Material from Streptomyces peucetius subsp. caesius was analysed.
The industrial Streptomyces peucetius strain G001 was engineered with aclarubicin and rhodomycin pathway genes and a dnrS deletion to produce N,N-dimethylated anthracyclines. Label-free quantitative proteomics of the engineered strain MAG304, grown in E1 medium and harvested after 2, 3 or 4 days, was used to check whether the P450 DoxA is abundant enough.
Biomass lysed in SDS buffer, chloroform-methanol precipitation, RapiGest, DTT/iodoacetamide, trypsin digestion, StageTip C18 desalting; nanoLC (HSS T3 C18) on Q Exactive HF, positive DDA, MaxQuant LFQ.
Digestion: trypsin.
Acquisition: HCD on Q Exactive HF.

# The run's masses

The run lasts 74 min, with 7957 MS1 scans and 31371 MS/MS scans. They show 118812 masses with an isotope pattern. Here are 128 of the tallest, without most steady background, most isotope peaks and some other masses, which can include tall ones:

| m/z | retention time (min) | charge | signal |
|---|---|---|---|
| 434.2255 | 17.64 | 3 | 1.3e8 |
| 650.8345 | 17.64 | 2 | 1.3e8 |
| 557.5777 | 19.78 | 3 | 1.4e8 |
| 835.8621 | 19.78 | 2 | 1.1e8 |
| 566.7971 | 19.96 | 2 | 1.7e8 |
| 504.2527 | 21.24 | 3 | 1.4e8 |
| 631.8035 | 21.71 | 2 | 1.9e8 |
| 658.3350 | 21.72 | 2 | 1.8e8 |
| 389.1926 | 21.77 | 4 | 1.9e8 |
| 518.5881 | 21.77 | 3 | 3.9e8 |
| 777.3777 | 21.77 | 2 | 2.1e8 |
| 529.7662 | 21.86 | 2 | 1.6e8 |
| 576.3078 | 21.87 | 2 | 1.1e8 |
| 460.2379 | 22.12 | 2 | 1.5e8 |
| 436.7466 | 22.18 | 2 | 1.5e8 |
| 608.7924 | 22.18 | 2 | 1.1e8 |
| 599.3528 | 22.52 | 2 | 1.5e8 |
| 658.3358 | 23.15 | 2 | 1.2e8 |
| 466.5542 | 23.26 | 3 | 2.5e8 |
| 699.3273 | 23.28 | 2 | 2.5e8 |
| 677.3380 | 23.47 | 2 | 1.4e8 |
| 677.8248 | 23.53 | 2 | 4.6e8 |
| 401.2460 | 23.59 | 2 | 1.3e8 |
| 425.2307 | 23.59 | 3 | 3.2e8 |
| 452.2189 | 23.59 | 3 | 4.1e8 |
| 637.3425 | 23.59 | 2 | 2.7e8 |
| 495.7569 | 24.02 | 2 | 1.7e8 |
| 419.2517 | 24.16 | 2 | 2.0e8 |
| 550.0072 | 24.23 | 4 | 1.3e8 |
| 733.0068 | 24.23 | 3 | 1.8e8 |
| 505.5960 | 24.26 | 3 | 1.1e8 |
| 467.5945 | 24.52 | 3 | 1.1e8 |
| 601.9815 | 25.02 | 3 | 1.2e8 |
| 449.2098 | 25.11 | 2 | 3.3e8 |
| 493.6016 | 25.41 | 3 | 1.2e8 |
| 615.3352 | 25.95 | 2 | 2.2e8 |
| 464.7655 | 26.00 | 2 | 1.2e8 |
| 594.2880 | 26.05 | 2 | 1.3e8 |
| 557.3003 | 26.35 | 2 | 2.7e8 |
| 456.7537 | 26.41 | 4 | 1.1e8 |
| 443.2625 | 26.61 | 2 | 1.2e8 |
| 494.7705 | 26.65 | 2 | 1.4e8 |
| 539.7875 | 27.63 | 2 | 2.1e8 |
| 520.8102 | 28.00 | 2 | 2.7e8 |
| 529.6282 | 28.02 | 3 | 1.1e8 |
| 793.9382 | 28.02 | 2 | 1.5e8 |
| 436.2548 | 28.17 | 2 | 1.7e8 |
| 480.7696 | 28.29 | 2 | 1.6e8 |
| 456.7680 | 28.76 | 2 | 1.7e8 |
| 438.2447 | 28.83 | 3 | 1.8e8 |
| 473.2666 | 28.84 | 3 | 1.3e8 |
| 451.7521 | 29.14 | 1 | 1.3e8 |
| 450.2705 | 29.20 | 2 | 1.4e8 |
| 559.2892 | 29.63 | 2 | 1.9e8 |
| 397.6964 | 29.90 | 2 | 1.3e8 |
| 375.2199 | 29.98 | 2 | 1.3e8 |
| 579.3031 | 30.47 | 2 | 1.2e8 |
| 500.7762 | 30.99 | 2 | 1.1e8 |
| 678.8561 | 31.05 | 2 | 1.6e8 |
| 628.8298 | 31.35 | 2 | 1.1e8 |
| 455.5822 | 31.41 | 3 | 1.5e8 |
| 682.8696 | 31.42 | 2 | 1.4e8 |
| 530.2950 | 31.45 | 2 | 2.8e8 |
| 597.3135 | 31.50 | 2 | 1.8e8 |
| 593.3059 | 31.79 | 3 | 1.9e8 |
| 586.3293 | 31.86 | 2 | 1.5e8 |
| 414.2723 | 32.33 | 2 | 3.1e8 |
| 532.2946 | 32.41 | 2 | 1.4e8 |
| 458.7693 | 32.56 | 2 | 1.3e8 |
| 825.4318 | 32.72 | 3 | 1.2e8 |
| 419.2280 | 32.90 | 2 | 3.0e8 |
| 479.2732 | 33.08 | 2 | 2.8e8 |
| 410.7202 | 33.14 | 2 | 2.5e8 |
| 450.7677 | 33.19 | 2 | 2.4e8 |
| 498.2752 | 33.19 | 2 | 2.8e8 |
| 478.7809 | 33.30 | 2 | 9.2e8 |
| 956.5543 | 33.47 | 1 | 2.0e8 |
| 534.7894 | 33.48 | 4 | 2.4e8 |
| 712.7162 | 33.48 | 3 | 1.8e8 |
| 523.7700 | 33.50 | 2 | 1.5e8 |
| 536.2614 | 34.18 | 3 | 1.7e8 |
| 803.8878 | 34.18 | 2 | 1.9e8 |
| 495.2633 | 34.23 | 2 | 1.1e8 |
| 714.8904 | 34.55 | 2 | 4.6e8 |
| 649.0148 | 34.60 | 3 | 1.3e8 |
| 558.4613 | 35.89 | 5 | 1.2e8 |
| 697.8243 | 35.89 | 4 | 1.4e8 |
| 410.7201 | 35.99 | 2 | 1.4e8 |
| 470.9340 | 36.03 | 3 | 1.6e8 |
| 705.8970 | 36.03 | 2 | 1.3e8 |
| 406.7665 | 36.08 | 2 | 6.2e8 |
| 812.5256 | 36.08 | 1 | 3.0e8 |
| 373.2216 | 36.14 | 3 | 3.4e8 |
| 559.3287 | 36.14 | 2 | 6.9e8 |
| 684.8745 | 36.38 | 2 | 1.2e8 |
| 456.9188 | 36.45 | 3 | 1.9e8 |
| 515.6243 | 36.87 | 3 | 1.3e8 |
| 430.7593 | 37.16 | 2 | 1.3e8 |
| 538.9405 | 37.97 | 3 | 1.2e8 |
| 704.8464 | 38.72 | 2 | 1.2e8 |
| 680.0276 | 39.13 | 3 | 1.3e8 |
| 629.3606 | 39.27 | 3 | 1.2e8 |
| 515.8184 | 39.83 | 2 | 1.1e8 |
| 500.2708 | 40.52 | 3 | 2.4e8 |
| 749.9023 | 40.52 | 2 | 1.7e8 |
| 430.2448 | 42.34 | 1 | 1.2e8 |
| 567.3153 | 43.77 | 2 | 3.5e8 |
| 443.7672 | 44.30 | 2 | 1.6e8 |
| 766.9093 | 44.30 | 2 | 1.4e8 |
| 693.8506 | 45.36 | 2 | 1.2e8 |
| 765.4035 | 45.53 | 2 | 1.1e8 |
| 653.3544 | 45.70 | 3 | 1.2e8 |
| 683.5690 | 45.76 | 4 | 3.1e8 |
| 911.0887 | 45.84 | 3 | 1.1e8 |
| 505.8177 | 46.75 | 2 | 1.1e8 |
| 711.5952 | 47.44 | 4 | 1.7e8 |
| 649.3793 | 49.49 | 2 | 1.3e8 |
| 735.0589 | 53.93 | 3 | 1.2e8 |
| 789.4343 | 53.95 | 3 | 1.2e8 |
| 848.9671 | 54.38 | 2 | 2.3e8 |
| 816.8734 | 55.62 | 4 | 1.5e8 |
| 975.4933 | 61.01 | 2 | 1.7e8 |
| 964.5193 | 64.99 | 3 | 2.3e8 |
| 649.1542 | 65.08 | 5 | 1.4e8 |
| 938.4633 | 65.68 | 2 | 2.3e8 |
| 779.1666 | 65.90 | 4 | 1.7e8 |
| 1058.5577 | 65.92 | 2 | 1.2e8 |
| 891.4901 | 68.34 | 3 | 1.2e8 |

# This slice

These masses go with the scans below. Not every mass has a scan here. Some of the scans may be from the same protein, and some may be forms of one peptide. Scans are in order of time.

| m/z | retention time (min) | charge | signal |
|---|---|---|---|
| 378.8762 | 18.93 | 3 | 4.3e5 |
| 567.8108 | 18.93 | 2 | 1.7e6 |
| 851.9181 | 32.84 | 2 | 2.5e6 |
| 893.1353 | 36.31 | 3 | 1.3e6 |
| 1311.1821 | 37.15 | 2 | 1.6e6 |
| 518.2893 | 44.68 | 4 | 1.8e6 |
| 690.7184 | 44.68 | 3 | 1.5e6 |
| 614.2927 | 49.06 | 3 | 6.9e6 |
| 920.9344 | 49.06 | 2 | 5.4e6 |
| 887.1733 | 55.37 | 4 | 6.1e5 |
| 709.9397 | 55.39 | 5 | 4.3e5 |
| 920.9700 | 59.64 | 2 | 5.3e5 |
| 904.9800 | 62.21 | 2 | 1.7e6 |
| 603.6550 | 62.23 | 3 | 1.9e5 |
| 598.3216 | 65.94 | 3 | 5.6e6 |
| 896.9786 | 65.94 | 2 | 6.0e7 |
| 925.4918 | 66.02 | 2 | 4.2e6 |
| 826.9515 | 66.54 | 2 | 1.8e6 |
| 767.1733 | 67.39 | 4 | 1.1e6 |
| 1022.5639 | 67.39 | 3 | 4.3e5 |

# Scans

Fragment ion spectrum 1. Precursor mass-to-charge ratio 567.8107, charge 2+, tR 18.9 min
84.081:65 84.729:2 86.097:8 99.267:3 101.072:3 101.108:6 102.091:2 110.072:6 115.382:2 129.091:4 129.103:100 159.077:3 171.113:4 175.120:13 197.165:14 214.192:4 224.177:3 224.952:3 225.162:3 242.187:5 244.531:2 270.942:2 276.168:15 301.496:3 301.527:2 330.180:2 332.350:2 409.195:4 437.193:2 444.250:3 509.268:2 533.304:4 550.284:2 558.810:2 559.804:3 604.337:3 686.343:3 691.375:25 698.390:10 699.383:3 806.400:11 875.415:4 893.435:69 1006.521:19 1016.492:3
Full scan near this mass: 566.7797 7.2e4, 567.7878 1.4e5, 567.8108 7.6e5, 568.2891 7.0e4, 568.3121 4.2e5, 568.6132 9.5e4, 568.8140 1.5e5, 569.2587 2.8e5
Peak assignments: y(1) 175.12, y(5) 533.30, y(6) 604.34, y(7) 691.38, y(8) 806.40, y(9) 893.44, y(10) 1006.52, b(2) 242.19, b(4) 444.25, y(3)-17 330.18, y(9)-18 875.42, b(2)-18 224.18, b(2)-17 225.16, a(1) 101.11, a(2) 214.19, precursor-18(2+) 558.81, internal SA 159.08, Imm-K-17 84.08, Imm-L/I 86.10
Suggested sequence: KISDSASVTAR
Assignment confidence: 0.99

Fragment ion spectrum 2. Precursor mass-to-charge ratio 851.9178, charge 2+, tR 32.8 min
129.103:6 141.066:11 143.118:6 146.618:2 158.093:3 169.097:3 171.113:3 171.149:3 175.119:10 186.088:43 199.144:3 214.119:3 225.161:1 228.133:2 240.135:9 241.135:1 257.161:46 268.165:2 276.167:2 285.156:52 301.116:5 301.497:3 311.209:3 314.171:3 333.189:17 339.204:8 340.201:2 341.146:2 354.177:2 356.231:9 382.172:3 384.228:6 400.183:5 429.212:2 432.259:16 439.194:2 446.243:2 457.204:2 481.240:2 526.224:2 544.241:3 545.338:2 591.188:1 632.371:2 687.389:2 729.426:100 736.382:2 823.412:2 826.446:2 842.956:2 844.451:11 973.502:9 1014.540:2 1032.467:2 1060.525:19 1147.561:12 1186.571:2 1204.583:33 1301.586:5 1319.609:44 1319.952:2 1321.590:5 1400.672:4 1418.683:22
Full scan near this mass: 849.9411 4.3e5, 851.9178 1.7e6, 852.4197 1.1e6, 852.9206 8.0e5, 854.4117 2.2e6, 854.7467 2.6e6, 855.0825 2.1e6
Peak assignments: y(1) 175.12, y(2) 276.17, y(3) 333.19, y(4) 432.26, y(5) 545.34, y(6) 632.37, y(7) 729.43, y(8) 844.45, y(9) 973.50, y(10) 1060.53, y(11) 1147.56, y(12) 1204.58, y(13) 1319.61, y(14) 1418.68, y(17)(2+) 823.41, b(3) 186.09, b(4) 285.16, b(5) 384.23, y(8)-18 826.45, y(12)-18 1186.57, y(13)-18 1301.59, y(14)-18 1400.67, b(6)-18 481.24, a(3) 158.09, a(4) 257.16, a(5) 356.23, internal AV-28 143.12, internal AV 171.11, internal VV-28 171.15, internal VV 199.14, internal GAV 228.13, internal VVD 314.17
Suggested sequence: GGAVVDGSSEDPSIVGTR
Assignment confidence: 0.99
From: O-methyltransferase (OGH68_10310, A0ABY6I4E5)

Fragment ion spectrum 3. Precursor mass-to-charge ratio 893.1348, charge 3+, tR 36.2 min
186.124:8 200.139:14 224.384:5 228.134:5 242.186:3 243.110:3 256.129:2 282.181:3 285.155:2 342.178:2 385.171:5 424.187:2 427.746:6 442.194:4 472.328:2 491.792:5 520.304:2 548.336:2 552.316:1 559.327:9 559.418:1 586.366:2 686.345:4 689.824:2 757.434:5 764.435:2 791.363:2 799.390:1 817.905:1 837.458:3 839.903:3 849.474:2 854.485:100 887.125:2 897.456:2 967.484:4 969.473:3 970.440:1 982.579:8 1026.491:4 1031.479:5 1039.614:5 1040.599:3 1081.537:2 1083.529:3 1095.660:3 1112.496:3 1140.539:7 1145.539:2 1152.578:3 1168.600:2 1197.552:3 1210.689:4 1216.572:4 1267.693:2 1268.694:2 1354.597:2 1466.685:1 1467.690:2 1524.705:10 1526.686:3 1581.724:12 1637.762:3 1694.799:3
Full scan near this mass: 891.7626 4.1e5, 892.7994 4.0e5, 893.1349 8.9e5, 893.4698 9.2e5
Peak assignments: -
Suggested sequence: no peptide assigned

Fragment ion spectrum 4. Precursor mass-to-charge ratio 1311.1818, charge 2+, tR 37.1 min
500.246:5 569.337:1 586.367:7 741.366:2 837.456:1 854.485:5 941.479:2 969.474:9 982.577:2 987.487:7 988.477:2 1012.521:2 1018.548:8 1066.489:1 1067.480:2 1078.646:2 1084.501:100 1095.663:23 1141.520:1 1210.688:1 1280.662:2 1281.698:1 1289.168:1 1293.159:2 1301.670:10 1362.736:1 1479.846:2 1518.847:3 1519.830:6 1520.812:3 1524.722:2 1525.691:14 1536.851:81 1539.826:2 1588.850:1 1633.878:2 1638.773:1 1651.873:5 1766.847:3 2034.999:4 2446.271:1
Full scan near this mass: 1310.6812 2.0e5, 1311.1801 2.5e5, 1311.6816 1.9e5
Peak assignments: y(5) 586.37, y(8) 854.49, y(9) 982.58, y(10) 1095.66, y(11) 1210.69, y(15) 1536.85, y(16) 1651.87, y(19)(2+) 1018.55, b(7) 741.37, b(9) 969.47, b(10) 1084.50, b(11) 1141.52, b(15) 1525.69, b(16) 1638.77, b(17) 1766.85, b(20) 2035.00, y(5)-17 569.34, y(8)-17 837.46, y(10)-17 1078.65, y(15)-18 1518.85, y(15)-17 1519.83, y(16)-18 1633.88, b(10)-18 1066.49, b(10)-17 1067.48, a(9) 941.48, precursor-18(2+) 1301.67, internal DRVE 500.25
Suggested sequence: GLNQGDRVEN[Deamidated]GPTADIKPGNNLALR isolated at M+1
Assignment confidence: 0.90

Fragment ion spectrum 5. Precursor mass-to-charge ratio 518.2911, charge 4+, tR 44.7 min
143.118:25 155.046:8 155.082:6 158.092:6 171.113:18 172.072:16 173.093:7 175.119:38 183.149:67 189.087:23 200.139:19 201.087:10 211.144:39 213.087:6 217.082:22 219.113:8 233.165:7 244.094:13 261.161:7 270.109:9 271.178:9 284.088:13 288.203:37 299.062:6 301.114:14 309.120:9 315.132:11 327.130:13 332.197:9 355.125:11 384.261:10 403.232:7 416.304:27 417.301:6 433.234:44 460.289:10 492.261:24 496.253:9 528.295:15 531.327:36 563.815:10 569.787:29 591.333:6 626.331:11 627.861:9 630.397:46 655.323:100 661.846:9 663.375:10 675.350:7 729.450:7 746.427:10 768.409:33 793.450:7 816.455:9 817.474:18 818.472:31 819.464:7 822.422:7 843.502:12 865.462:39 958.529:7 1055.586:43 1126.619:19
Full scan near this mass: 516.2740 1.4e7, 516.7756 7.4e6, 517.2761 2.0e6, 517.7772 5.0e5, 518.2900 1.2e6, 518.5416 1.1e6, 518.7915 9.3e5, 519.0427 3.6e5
Peak assignments: y(1) 175.12, y(2) 288.20, y(3) 416.30, y(4) 531.33, y(5) 630.40, y(6) 729.45, y(7) 843.50, y(8) 958.53, y(9) 1055.59, y(9)(2+) 528.30, y(10) 1126.62, y(10)(2+) 563.82, y(11)(2+) 627.86, y(12)(2+) 663.38, y(14)(2+) 793.45, b(2) 171.11, y(1)-17 158.09, y(2)-17 271.18, y(3)-17(2+) 200.14, a(2) 143.12, internal GNE 301.11, internal NEA 315.13, internal PDN 327.13, internal AFL 332.20, internal LAKA 384.26, internal AFLA 403.23, internal FLAK 460.29
Suggested sequence: LGNEAFLAKAPDNVVDKIR
Assignment confidence: 0.99

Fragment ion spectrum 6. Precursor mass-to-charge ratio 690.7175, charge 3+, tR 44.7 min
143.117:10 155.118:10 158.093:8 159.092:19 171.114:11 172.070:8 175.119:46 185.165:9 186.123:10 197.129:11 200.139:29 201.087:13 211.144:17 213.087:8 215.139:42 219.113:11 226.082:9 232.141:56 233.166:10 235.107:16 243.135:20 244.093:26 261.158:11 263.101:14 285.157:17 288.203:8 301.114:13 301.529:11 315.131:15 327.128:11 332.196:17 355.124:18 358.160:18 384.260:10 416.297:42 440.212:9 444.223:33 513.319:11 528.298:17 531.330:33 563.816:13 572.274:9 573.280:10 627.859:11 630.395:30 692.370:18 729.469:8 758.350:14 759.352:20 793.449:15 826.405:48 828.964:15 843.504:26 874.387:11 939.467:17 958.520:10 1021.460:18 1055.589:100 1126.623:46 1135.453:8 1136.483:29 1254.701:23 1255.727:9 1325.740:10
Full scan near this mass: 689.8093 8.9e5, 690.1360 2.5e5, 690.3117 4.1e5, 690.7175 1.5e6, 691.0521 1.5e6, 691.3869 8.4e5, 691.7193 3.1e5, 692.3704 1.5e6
The same neutral mass as scan 5, at another charge and at about the same time. Shared peaks include scan 5's y(7), y(8), y(9), y(9)(2+), y(10), y(10)(2+), y(11)(2+) and y(14)(2+).
Peak assignments: y(1) 175.12, y(2) 288.20, y(3) 416.30, y(4) 531.33, y(5) 630.40, y(6) 729.47, y(7) 843.50, y(8) 958.52, y(9) 1055.59, y(9)(2+) 528.30, y(10) 1126.62, y(10)(2+) 563.82, y(11) 1254.70, y(11)(2+) 627.86, y(12) 1325.74, y(14)(2+) 793.45, y(15)(2+) 828.96, b(2) 171.11, b(3) 285.16, y(1)-17 158.09, y(3)-17(2+) 200.14, y(4)-18 513.32, a(2) 143.12, internal GN 172.07, internal EA 201.09, internal PD 213.09, internal AF 219.11, internal NE-18 226.08, internal FL-28 233.17, internal NE 244.09, internal FL 261.16, internal GNE 301.11, internal NEA 315.13, internal PDN 327.13, internal AFL 332.20, internal LAKA 384.26
Suggested sequence: LGNEAFLAKAPDNVVDKIR
Assignment confidence: 0.99

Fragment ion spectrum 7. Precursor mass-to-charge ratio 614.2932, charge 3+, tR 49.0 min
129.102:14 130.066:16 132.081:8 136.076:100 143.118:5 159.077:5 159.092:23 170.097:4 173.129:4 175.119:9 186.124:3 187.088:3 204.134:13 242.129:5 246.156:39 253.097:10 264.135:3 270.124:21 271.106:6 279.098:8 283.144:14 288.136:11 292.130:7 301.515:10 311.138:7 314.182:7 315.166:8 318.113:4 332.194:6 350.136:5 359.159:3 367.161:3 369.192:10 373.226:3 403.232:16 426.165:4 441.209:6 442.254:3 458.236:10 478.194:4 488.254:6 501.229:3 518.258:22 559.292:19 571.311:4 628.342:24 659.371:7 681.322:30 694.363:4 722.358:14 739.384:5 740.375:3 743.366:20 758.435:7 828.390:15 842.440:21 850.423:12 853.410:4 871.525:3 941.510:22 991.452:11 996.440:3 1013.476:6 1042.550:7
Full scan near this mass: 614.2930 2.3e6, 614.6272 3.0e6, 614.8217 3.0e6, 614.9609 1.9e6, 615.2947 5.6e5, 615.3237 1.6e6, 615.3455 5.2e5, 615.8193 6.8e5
Peak assignments: y(2) 204.13, y(3) 332.19, y(4) 403.23, y(5) 518.26, y(6) 681.32, y(7) 828.39, y(8) 991.45, b(3) 373.23, b(4) 488.25, b(5) 559.29, b(6) 722.36, b(7) 850.42, b(8) 1013.48, y(1)-18 129.10, y(2)-18 186.12, y(3)-18 314.18, y(3)-17 315.17, y(5)-17 501.23, a(6) 694.36, internal YQ-28 264.14, internal YD 279.10, internal YF-28 283.14, internal YQ 292.13, internal YF 311.14, internal MDA 318.11, internal DAY 350.14, internal FYD 426.17, internal DAYQ 478.19, Imm-Y 136.08
Suggested sequence: KLMDAYQYFYDAQGK
Assignment confidence: 0.99

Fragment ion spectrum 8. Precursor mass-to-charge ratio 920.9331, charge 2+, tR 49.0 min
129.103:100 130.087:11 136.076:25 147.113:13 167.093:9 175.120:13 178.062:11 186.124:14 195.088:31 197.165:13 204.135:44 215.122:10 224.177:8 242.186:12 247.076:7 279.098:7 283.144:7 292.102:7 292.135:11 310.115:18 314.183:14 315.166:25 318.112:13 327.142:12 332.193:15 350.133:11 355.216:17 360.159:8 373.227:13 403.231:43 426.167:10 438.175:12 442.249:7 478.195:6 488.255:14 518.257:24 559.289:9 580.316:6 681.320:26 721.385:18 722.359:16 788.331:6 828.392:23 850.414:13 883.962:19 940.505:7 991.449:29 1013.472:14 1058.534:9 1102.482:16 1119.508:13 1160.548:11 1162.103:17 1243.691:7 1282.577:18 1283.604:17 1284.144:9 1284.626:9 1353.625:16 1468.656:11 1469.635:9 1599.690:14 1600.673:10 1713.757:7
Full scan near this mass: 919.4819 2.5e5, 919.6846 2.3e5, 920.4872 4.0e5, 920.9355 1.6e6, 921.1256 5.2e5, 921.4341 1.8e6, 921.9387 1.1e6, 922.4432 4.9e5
Same neutral mass as scan 7, in a different charge state and at about the same time. Shared peaks include that scan's b(8), y(2), y(3), y(4), y(5), y(6), y(7) and y(8).
Peak assignments: y(1) 147.11, y(2) 204.14, y(3) 332.19, y(4) 403.23, y(5) 518.26, y(6) 681.32, y(7) 828.39, y(8) 991.45, y(9) 1119.51, y(10) 1282.58, y(11) 1353.63, y(12) 1468.66, y(13) 1599.69, b(2) 242.19, b(3) 373.23, b(4) 488.26, b(5) 559.29, b(6) 722.36, b(7) 850.41, b(8) 1013.47, b(9) 1160.55, y(1)-18 129.10, y(1)-17 130.09, y(2)-18 186.12, y(3)-18 314.18, y(3)-17 315.17, y(9)-17 1102.48, b(2)-18 224.18, b(3)-18 355.22, internal MD 247.08, internal YD 279.10, internal MDA 318.11, internal DAY 350.13, internal LMD 360.16, internal FYD 426.17, internal DAYQ 478.20, Imm-Y 136.08
Suggested sequence: KLMDAYQYFYDAQGK
Assignment confidence: 0.99

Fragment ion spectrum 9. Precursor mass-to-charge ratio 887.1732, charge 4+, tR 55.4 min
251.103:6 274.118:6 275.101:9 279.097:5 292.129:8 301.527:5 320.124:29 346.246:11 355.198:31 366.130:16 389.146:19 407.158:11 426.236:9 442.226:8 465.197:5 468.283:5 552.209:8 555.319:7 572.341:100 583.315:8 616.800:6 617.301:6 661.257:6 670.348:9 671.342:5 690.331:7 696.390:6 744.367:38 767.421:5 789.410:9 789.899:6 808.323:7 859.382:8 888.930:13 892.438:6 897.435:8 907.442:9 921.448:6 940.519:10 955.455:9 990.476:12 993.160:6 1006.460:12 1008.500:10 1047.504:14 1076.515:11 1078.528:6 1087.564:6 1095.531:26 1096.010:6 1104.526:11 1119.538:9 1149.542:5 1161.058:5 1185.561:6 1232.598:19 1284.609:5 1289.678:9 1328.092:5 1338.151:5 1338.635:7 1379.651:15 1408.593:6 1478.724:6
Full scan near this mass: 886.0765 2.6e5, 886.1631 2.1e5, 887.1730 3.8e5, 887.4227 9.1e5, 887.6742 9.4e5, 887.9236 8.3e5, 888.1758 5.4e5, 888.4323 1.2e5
Peak assignments: y(3) 346.25, y(5) 572.34, y(8) 907.44, y(9) 1008.50, y(10) 1095.53, y(11) 1232.60, y(11)(2+) 616.80, y(12) 1379.65, y(12)(2+) 690.33, y(13) 1478.72, y(14)(2+) 789.41, y(16)(2+) 897.44, y(18)(2+) 990.48, y(20)(2+) 1104.53, y(21)(2+) 1161.06, y(24)(2+) 1338.15, y(24)(3+) 892.44, y(25)(3+) 921.45, b(3) 320.12, b(4) 407.16, b(12) 1338.64, y(5)-17 555.32, y(6)-17 670.35, y(16)-17(2+) 888.93, y(20)-17(2+) 1096.01, b(4)-18 389.15, b(5)-18 552.21, a(3) 292.13, internal SY 251.10, internal YD 279.10, internal PEK 355.20, internal SYD 366.13, internal PEKA 426.24, internal SPEK 442.23, internal SYDV 465.20, internal PEKI 468.28, internal PEKIDL 696.39, y(11)(2+) isotope 617.30
Suggested sequence: DGFSYDVSPEKIDLADTDVVFHSTYGDPEKAK
Assignment confidence: 0.99

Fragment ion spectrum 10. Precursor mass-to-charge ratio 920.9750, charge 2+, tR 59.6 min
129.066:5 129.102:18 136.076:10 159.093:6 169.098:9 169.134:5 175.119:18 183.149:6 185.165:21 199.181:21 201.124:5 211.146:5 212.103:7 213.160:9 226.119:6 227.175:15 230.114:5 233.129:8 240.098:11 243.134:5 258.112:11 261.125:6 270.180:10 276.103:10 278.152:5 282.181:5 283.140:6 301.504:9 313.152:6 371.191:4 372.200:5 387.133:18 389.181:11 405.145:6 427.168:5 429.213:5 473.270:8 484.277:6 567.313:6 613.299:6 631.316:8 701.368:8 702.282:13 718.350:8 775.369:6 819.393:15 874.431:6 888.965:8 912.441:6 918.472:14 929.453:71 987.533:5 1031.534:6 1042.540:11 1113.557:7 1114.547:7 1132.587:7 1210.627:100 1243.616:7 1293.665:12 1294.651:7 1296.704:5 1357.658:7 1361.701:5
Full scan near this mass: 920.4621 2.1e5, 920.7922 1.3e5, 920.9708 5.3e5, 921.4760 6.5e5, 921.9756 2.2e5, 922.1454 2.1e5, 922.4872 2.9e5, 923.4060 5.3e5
Peak assignments: y(1) 175.12, y(6) 929.45, y(7) 1042.54, y(9) 1210.63, y(10) 1357.66, b(2) 227.18, b(4) 484.28, b(5) 631.32, y(4)-17 702.28, y(10)-64 1293.67, b(5)-64 567.31, b(5)-18 613.30, a(2) 199.18, precursor-64(2+) 888.97, internal PA 169.10, internal IP-28 183.15, internal IP 211.15, internal LE 243.13, internal QM[Oxidation] 276.10, internal PAI 282.18, internal LEQ 371.19, internal EQM[Oxidation]-18 387.13, internal EQM[Oxidation] 405.15, internal PLW[Dioxidation] 429.21, Imm-Y 136.08, Imm-W 159.09
Suggested sequence: LLEQM[Oxidation]PAIPLW[Dioxidation]YYR
Assignment confidence: 0.85

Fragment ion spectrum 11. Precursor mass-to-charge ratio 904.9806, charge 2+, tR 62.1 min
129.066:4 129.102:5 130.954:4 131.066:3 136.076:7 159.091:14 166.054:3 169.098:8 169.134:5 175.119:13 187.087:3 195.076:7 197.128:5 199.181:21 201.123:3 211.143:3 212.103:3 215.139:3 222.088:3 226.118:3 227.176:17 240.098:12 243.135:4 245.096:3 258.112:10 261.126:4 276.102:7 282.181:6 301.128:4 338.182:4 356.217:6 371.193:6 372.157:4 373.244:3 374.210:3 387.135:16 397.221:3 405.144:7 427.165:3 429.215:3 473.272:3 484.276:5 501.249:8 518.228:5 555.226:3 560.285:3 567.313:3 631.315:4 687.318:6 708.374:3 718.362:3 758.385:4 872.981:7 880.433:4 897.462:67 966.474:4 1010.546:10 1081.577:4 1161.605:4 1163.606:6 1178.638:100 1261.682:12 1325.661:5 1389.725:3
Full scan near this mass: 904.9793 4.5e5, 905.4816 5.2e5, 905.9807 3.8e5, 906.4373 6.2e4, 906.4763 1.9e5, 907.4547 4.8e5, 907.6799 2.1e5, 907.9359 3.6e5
Compared with scan 10, this peptide measures about 31.99 Da lighter. Shared peaks include scan 10's b(2), b(4), b(5) and y(1). Shifted by that mass: scan 10's y(6) to 897.46, y(7) to 1010.55, y(9) to 1178.64, y(10) to 1325.66.
Peak assignments: y(1) 175.12, y(2) 338.18, y(3) 501.25, y(4) 687.32, y(6) 897.46, y(7) 1010.55, y(8) 1081.58, y(9) 1178.64, y(10) 1325.66, b(2) 227.18, b(3) 356.22, b(4) 484.28, b(5) 631.32, y(6)-17 880.43, y(9)-17 1161.61, y(11)-64 1389.73, b(5)-64 567.31, a(2) 199.18, precursor-64(2+) 872.98, internal PA 169.10, internal IP 211.14, internal LE-28 215.14, internal LE 243.14, internal M[Oxidation]P 245.10, internal QM[Oxidation] 276.10, internal PAI 282.18, internal LEQ 371.19, internal EQM[Oxidation]-18 387.14, internal PLW 397.22, internal EQM[Oxidation] 405.14, internal M[Oxidation]PAI 429.22, internal LEQM[Oxidation] 518.23, internal PLWY 560.29, Imm-Y 136.08, Imm-W 159.09
Suggested sequence: LLEQM[Oxidation]PAIPLWYYR
Assignment confidence: 0.99

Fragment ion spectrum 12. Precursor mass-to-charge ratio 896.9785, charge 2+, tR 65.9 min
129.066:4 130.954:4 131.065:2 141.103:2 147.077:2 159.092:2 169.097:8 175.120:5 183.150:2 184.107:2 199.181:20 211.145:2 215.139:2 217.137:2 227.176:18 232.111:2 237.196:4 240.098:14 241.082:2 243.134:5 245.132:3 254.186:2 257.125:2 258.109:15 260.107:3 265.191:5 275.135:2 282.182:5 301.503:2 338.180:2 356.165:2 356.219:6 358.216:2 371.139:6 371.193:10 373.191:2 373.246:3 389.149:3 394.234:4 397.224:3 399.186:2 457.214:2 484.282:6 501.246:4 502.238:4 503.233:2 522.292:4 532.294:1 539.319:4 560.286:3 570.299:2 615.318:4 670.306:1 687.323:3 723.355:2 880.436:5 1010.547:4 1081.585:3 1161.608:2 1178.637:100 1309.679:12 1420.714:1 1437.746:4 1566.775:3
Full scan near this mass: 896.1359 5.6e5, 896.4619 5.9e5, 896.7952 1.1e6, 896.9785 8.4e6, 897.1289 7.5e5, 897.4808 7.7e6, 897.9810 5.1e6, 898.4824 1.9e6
Relative to scan 11, this peptide measures about 16.00 Da lighter. Recurring here: that scan's b(4), y(1), y(2), y(3), y(4), y(7), y(8) and y(9). Shifted by that mass: scan 11's b(5) to 615.32, y(10) to 1309.68.
Peak assignments: y(1) 175.12, y(2) 338.18, y(3) 501.25, y(4) 687.32, y(7) 1010.55, y(8) 1081.59, y(9) 1178.64, y(10) 1309.68, y(11) 1437.75, y(12) 1566.78, b(2) 227.18, b(3) 356.22, b(4) 484.28, b(5) 615.32, y(4)-17 670.31, y(6)-17 880.44, y(9)-17 1161.61, y(11)-17 1420.71, a(2) 199.18, internal PA-28 141.10, internal PA 169.10, internal IP-28 183.15, internal IP 211.15, internal LE-28 215.14, internal QM-28 232.11, internal EQ-18 240.10, internal LE 243.13, internal EQ 258.11, internal QM 260.11, internal PAI 282.18, internal EQM-18 371.14, internal LEQ 371.19, internal EQM 389.15, internal PLW 397.22, internal LEQM 502.24, internal PLWY 560.29, internal PLWYY 723.36, Imm-W 159.09
Suggested sequence: LLEQMPAIPLWYYR
Assignment confidence: 0.99

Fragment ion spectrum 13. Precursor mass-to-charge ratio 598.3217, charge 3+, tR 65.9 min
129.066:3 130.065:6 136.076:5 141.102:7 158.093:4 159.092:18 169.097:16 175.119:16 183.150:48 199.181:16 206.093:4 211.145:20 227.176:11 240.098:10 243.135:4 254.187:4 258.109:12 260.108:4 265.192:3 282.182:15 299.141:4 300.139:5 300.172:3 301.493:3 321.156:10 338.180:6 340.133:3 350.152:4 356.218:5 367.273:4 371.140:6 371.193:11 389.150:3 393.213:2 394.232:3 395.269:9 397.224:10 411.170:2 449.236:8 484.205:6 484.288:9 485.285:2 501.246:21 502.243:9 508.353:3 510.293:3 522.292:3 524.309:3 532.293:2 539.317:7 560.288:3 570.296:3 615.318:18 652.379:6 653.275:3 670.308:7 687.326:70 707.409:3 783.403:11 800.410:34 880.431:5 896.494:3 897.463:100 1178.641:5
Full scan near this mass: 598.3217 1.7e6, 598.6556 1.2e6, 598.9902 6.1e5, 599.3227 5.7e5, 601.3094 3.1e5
The same neutral mass as scan 12, at another charge and at about the same time. Recurring here: scan 12's b(2), b(3), b(5), y(1), y(2), y(3), y(4) and y(9).
Peak assignments: y(1) 175.12, y(2) 338.18, y(3) 501.25, y(4) 687.33, y(5) 800.41, y(6) 897.46, y(6)(2+) 449.24, y(9) 1178.64, b(2) 227.18, b(3) 356.22, b(5) 615.32, b(7) 783.40, b(8) 896.49, y(1)-17 158.09, y(2)-17 321.16, y(6)-17 880.43, a(2) 199.18, internal PA-28 141.10, internal PA 169.10, internal IP-28 183.15, internal IP 211.15, internal EQ-18 240.10, internal LE 243.14, internal EQ 258.11, internal QM 260.11, internal PAI 282.18, internal MPA 300.14, internal LW 300.17, internal WY 350.15, internal EQM-18 371.14, internal LEQ 371.19, internal EQM 389.15, internal AIPL 395.27, internal PLW 397.22, internal PLWY 560.29, Imm-Y 136.08, Imm-W 159.09
Suggested sequence: LLEQMPAIPLWYYR
Assignment confidence: 0.99

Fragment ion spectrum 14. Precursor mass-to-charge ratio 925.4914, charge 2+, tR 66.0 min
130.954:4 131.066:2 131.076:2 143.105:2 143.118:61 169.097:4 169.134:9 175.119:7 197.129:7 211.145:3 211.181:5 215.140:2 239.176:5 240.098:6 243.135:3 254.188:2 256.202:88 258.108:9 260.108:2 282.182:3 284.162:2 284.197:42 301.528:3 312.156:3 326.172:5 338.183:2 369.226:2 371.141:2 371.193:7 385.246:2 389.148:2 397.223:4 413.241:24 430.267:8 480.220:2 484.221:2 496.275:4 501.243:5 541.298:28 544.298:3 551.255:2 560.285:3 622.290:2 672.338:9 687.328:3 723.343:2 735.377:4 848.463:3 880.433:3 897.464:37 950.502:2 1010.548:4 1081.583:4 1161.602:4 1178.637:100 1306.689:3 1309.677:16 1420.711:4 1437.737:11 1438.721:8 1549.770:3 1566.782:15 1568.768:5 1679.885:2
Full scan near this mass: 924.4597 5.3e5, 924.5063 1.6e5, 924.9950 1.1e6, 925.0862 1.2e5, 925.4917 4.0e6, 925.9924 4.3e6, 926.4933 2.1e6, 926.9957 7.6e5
Compared with scan 13, this peptide measures about 57.02 Da heavier. Recurring here: that scan's y(1), y(2), y(3), y(4), y(6) and y(9). Shifted by that mass: scan 13's b(2) to 284.20, b(3) to 413.24, b(5) to 672.34.
Peak assignments: y(1) 175.12, y(2) 338.18, y(3) 501.24, y(4) 687.33, y(6) 897.46, y(7) 1010.55, y(8) 1081.58, y(9) 1178.64, y(10) 1309.68, y(11) 1437.74, y(12) 1566.78, b(2) 284.20, b(3) 413.24, b(4) 541.30, b(5) 672.34, y(3)-17 484.22, y(6)-17 880.43, y(9)-17 1161.60, y(11)-17 1420.71, a(1) 143.12, a(2) 256.20, a(3) 385.25, internal PA 169.10, internal IP 211.15, internal LE-28 215.14, internal EQ-18 240.10, internal LE 243.14, internal EQ 258.11, internal QM 260.11, internal PAI 282.18, internal EQM-18 371.14, internal LEQ 371.19, internal EQM 389.15, internal PLW 397.22, internal PLWY 560.29
Suggested sequence: [Carbamidomethyl]-LLEQMPAIPLWYYR
Assignment confidence: 0.70

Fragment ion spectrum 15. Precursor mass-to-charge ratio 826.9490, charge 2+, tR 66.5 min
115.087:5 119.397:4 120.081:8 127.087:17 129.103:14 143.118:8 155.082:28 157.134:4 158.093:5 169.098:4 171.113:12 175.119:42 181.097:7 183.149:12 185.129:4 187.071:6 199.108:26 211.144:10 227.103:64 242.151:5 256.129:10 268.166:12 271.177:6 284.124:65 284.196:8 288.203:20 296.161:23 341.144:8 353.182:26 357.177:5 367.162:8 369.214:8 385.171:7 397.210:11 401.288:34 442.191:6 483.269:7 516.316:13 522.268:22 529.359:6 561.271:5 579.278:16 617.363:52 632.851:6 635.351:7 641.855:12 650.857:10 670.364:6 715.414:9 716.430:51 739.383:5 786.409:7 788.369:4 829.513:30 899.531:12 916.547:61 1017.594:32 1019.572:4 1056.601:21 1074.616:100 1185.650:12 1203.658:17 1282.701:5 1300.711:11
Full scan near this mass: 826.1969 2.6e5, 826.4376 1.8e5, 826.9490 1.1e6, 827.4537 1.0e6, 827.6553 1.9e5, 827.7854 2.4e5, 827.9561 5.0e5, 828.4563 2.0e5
Peak assignments: y(1) 175.12, y(2) 288.20, y(3) 401.29, y(4) 516.32, y(5) 617.36, y(6) 716.43, y(7) 829.51, y(8) 916.55, y(9) 1017.59, y(10) 1074.62, y(11) 1203.66, y(12) 1300.71, y(12)(2+) 650.86, b(3) 296.16, b(4) 353.18, b(6) 579.28, y(1)-17 158.09, y(2)-17 271.18, y(10)-18 1056.60, y(11)-18 1185.65, y(12)-18 1282.70, y(12)-18(2+) 641.86, y(13)-18(2+) 670.36, b(6)-18 561.27, a(2) 155.08, a(3) 268.17, internal LG-28 143.12, internal AL-28 157.13, internal LG 171.11, internal AL 185.13, internal EG 187.07, internal PE-28 199.11, internal PE 227.10, internal ALG 242.15, internal GPE 284.12, internal GPEG 341.14, internal PEGT 385.17, internal LGPE 397.21
Suggested sequence: [Gln->pyro-Glu]-QALGPEGTSLVTDILR
Assignment confidence: 0.99

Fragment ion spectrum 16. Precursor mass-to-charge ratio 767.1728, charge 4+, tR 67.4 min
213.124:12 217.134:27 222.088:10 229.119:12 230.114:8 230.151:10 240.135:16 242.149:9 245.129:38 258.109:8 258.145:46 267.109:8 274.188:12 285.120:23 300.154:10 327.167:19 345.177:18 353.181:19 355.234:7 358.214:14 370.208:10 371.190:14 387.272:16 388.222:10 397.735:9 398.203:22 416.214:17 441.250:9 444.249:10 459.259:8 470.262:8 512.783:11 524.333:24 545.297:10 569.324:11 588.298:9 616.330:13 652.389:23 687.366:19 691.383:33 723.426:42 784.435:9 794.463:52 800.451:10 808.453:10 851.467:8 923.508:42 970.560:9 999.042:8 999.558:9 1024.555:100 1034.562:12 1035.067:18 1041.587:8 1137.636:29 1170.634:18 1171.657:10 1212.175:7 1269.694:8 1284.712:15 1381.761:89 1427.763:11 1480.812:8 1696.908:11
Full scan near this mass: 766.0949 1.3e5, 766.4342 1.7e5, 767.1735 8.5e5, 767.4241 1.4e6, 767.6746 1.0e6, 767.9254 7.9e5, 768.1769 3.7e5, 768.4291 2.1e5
Peak assignments: y(2) 274.19, y(3) 387.27, y(4) 524.33, y(5) 652.39, y(6) 723.43, y(7) 794.46, y(7)(2+) 397.74, y(8) 923.51, y(9) 1024.56, y(9)(2+) 512.78, y(10) 1137.64, y(10)(2+) 569.32, y(11) 1284.71, y(12) 1381.76, y(12)(2+) 691.38, y(15) 1696.91, y(18)(2+) 999.04, y(19)(2+) 1034.56, y(22)(3+) 784.44, b(3) 258.15, b(4) 345.18, b(5) 416.21, b(3)-18 240.14, b(4)-18 327.17, b(5)-18 398.20, a(3) 230.15, a(5) 388.22, internal PF-28 217.13, internal VE 229.12, internal AGL 242.15, internal PF 245.13, internal EAG 258.11, internal AVE 300.15, internal AGLL 355.23, internal PFI 358.21, internal AVEA 371.19, internal KSEV 444.25, internal PFIT 459.26, y(19)(2+) isotope 1035.07
Suggested sequence: SGLSAVEAGLLAATKSEVPFITEAAQHLVR
Assignment confidence: 0.99

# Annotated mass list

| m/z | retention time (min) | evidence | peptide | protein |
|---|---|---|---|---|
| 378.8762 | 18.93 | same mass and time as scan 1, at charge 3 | KISDSASVTAR | - |
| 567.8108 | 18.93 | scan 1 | KISDSASVTAR | - |
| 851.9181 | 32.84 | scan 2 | GGAVVDGSSEDPSIVGTR | O-methyltransferase (A0ABY6I4E5) |
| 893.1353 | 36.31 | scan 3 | unknown | - |
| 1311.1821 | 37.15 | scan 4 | GLNQGDRVEN[Deamidated]GPTADIKPGNNLALR isolated at M+1 | - |
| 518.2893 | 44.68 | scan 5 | LGNEAFLAKAPDNVVDKIR | - |
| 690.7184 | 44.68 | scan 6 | LGNEAFLAKAPDNVVDKIR | - |
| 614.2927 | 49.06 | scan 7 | KLMDAYQYFYDAQGK | - |
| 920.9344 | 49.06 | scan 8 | KLMDAYQYFYDAQGK | - |
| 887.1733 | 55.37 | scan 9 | DGFSYDVSPEKIDLADTDVVFHSTYGDPEKAK | - |
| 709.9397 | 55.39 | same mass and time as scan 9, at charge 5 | DGFSYDVSPEKIDLADTDVVFHSTYGDPEKAK | - |
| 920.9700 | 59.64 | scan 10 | LLEQM[Oxidation]PAIPLW[Dioxidation]YYR | - |
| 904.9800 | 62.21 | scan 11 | LLEQM[Oxidation]PAIPLWYYR | - |
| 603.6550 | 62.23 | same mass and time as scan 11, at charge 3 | LLEQM[Oxidation]PAIPLWYYR | - |
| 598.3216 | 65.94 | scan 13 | LLEQMPAIPLWYYR | - |
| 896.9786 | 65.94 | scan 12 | LLEQMPAIPLWYYR | - |
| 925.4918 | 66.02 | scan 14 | [Carbamidomethyl]-LLEQMPAIPLWYYR (uncertain) | - |
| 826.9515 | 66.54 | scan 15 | [Gln->pyro-Glu]-QALGPEGTSLVTDILR | - |
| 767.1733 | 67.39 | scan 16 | SGLSAVEAGLLAATKSEVPFITEAAQHLVR | - |
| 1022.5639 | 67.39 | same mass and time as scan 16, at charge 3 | SGLSAVEAGLLAATKSEVPFITEAAQHLVR | - |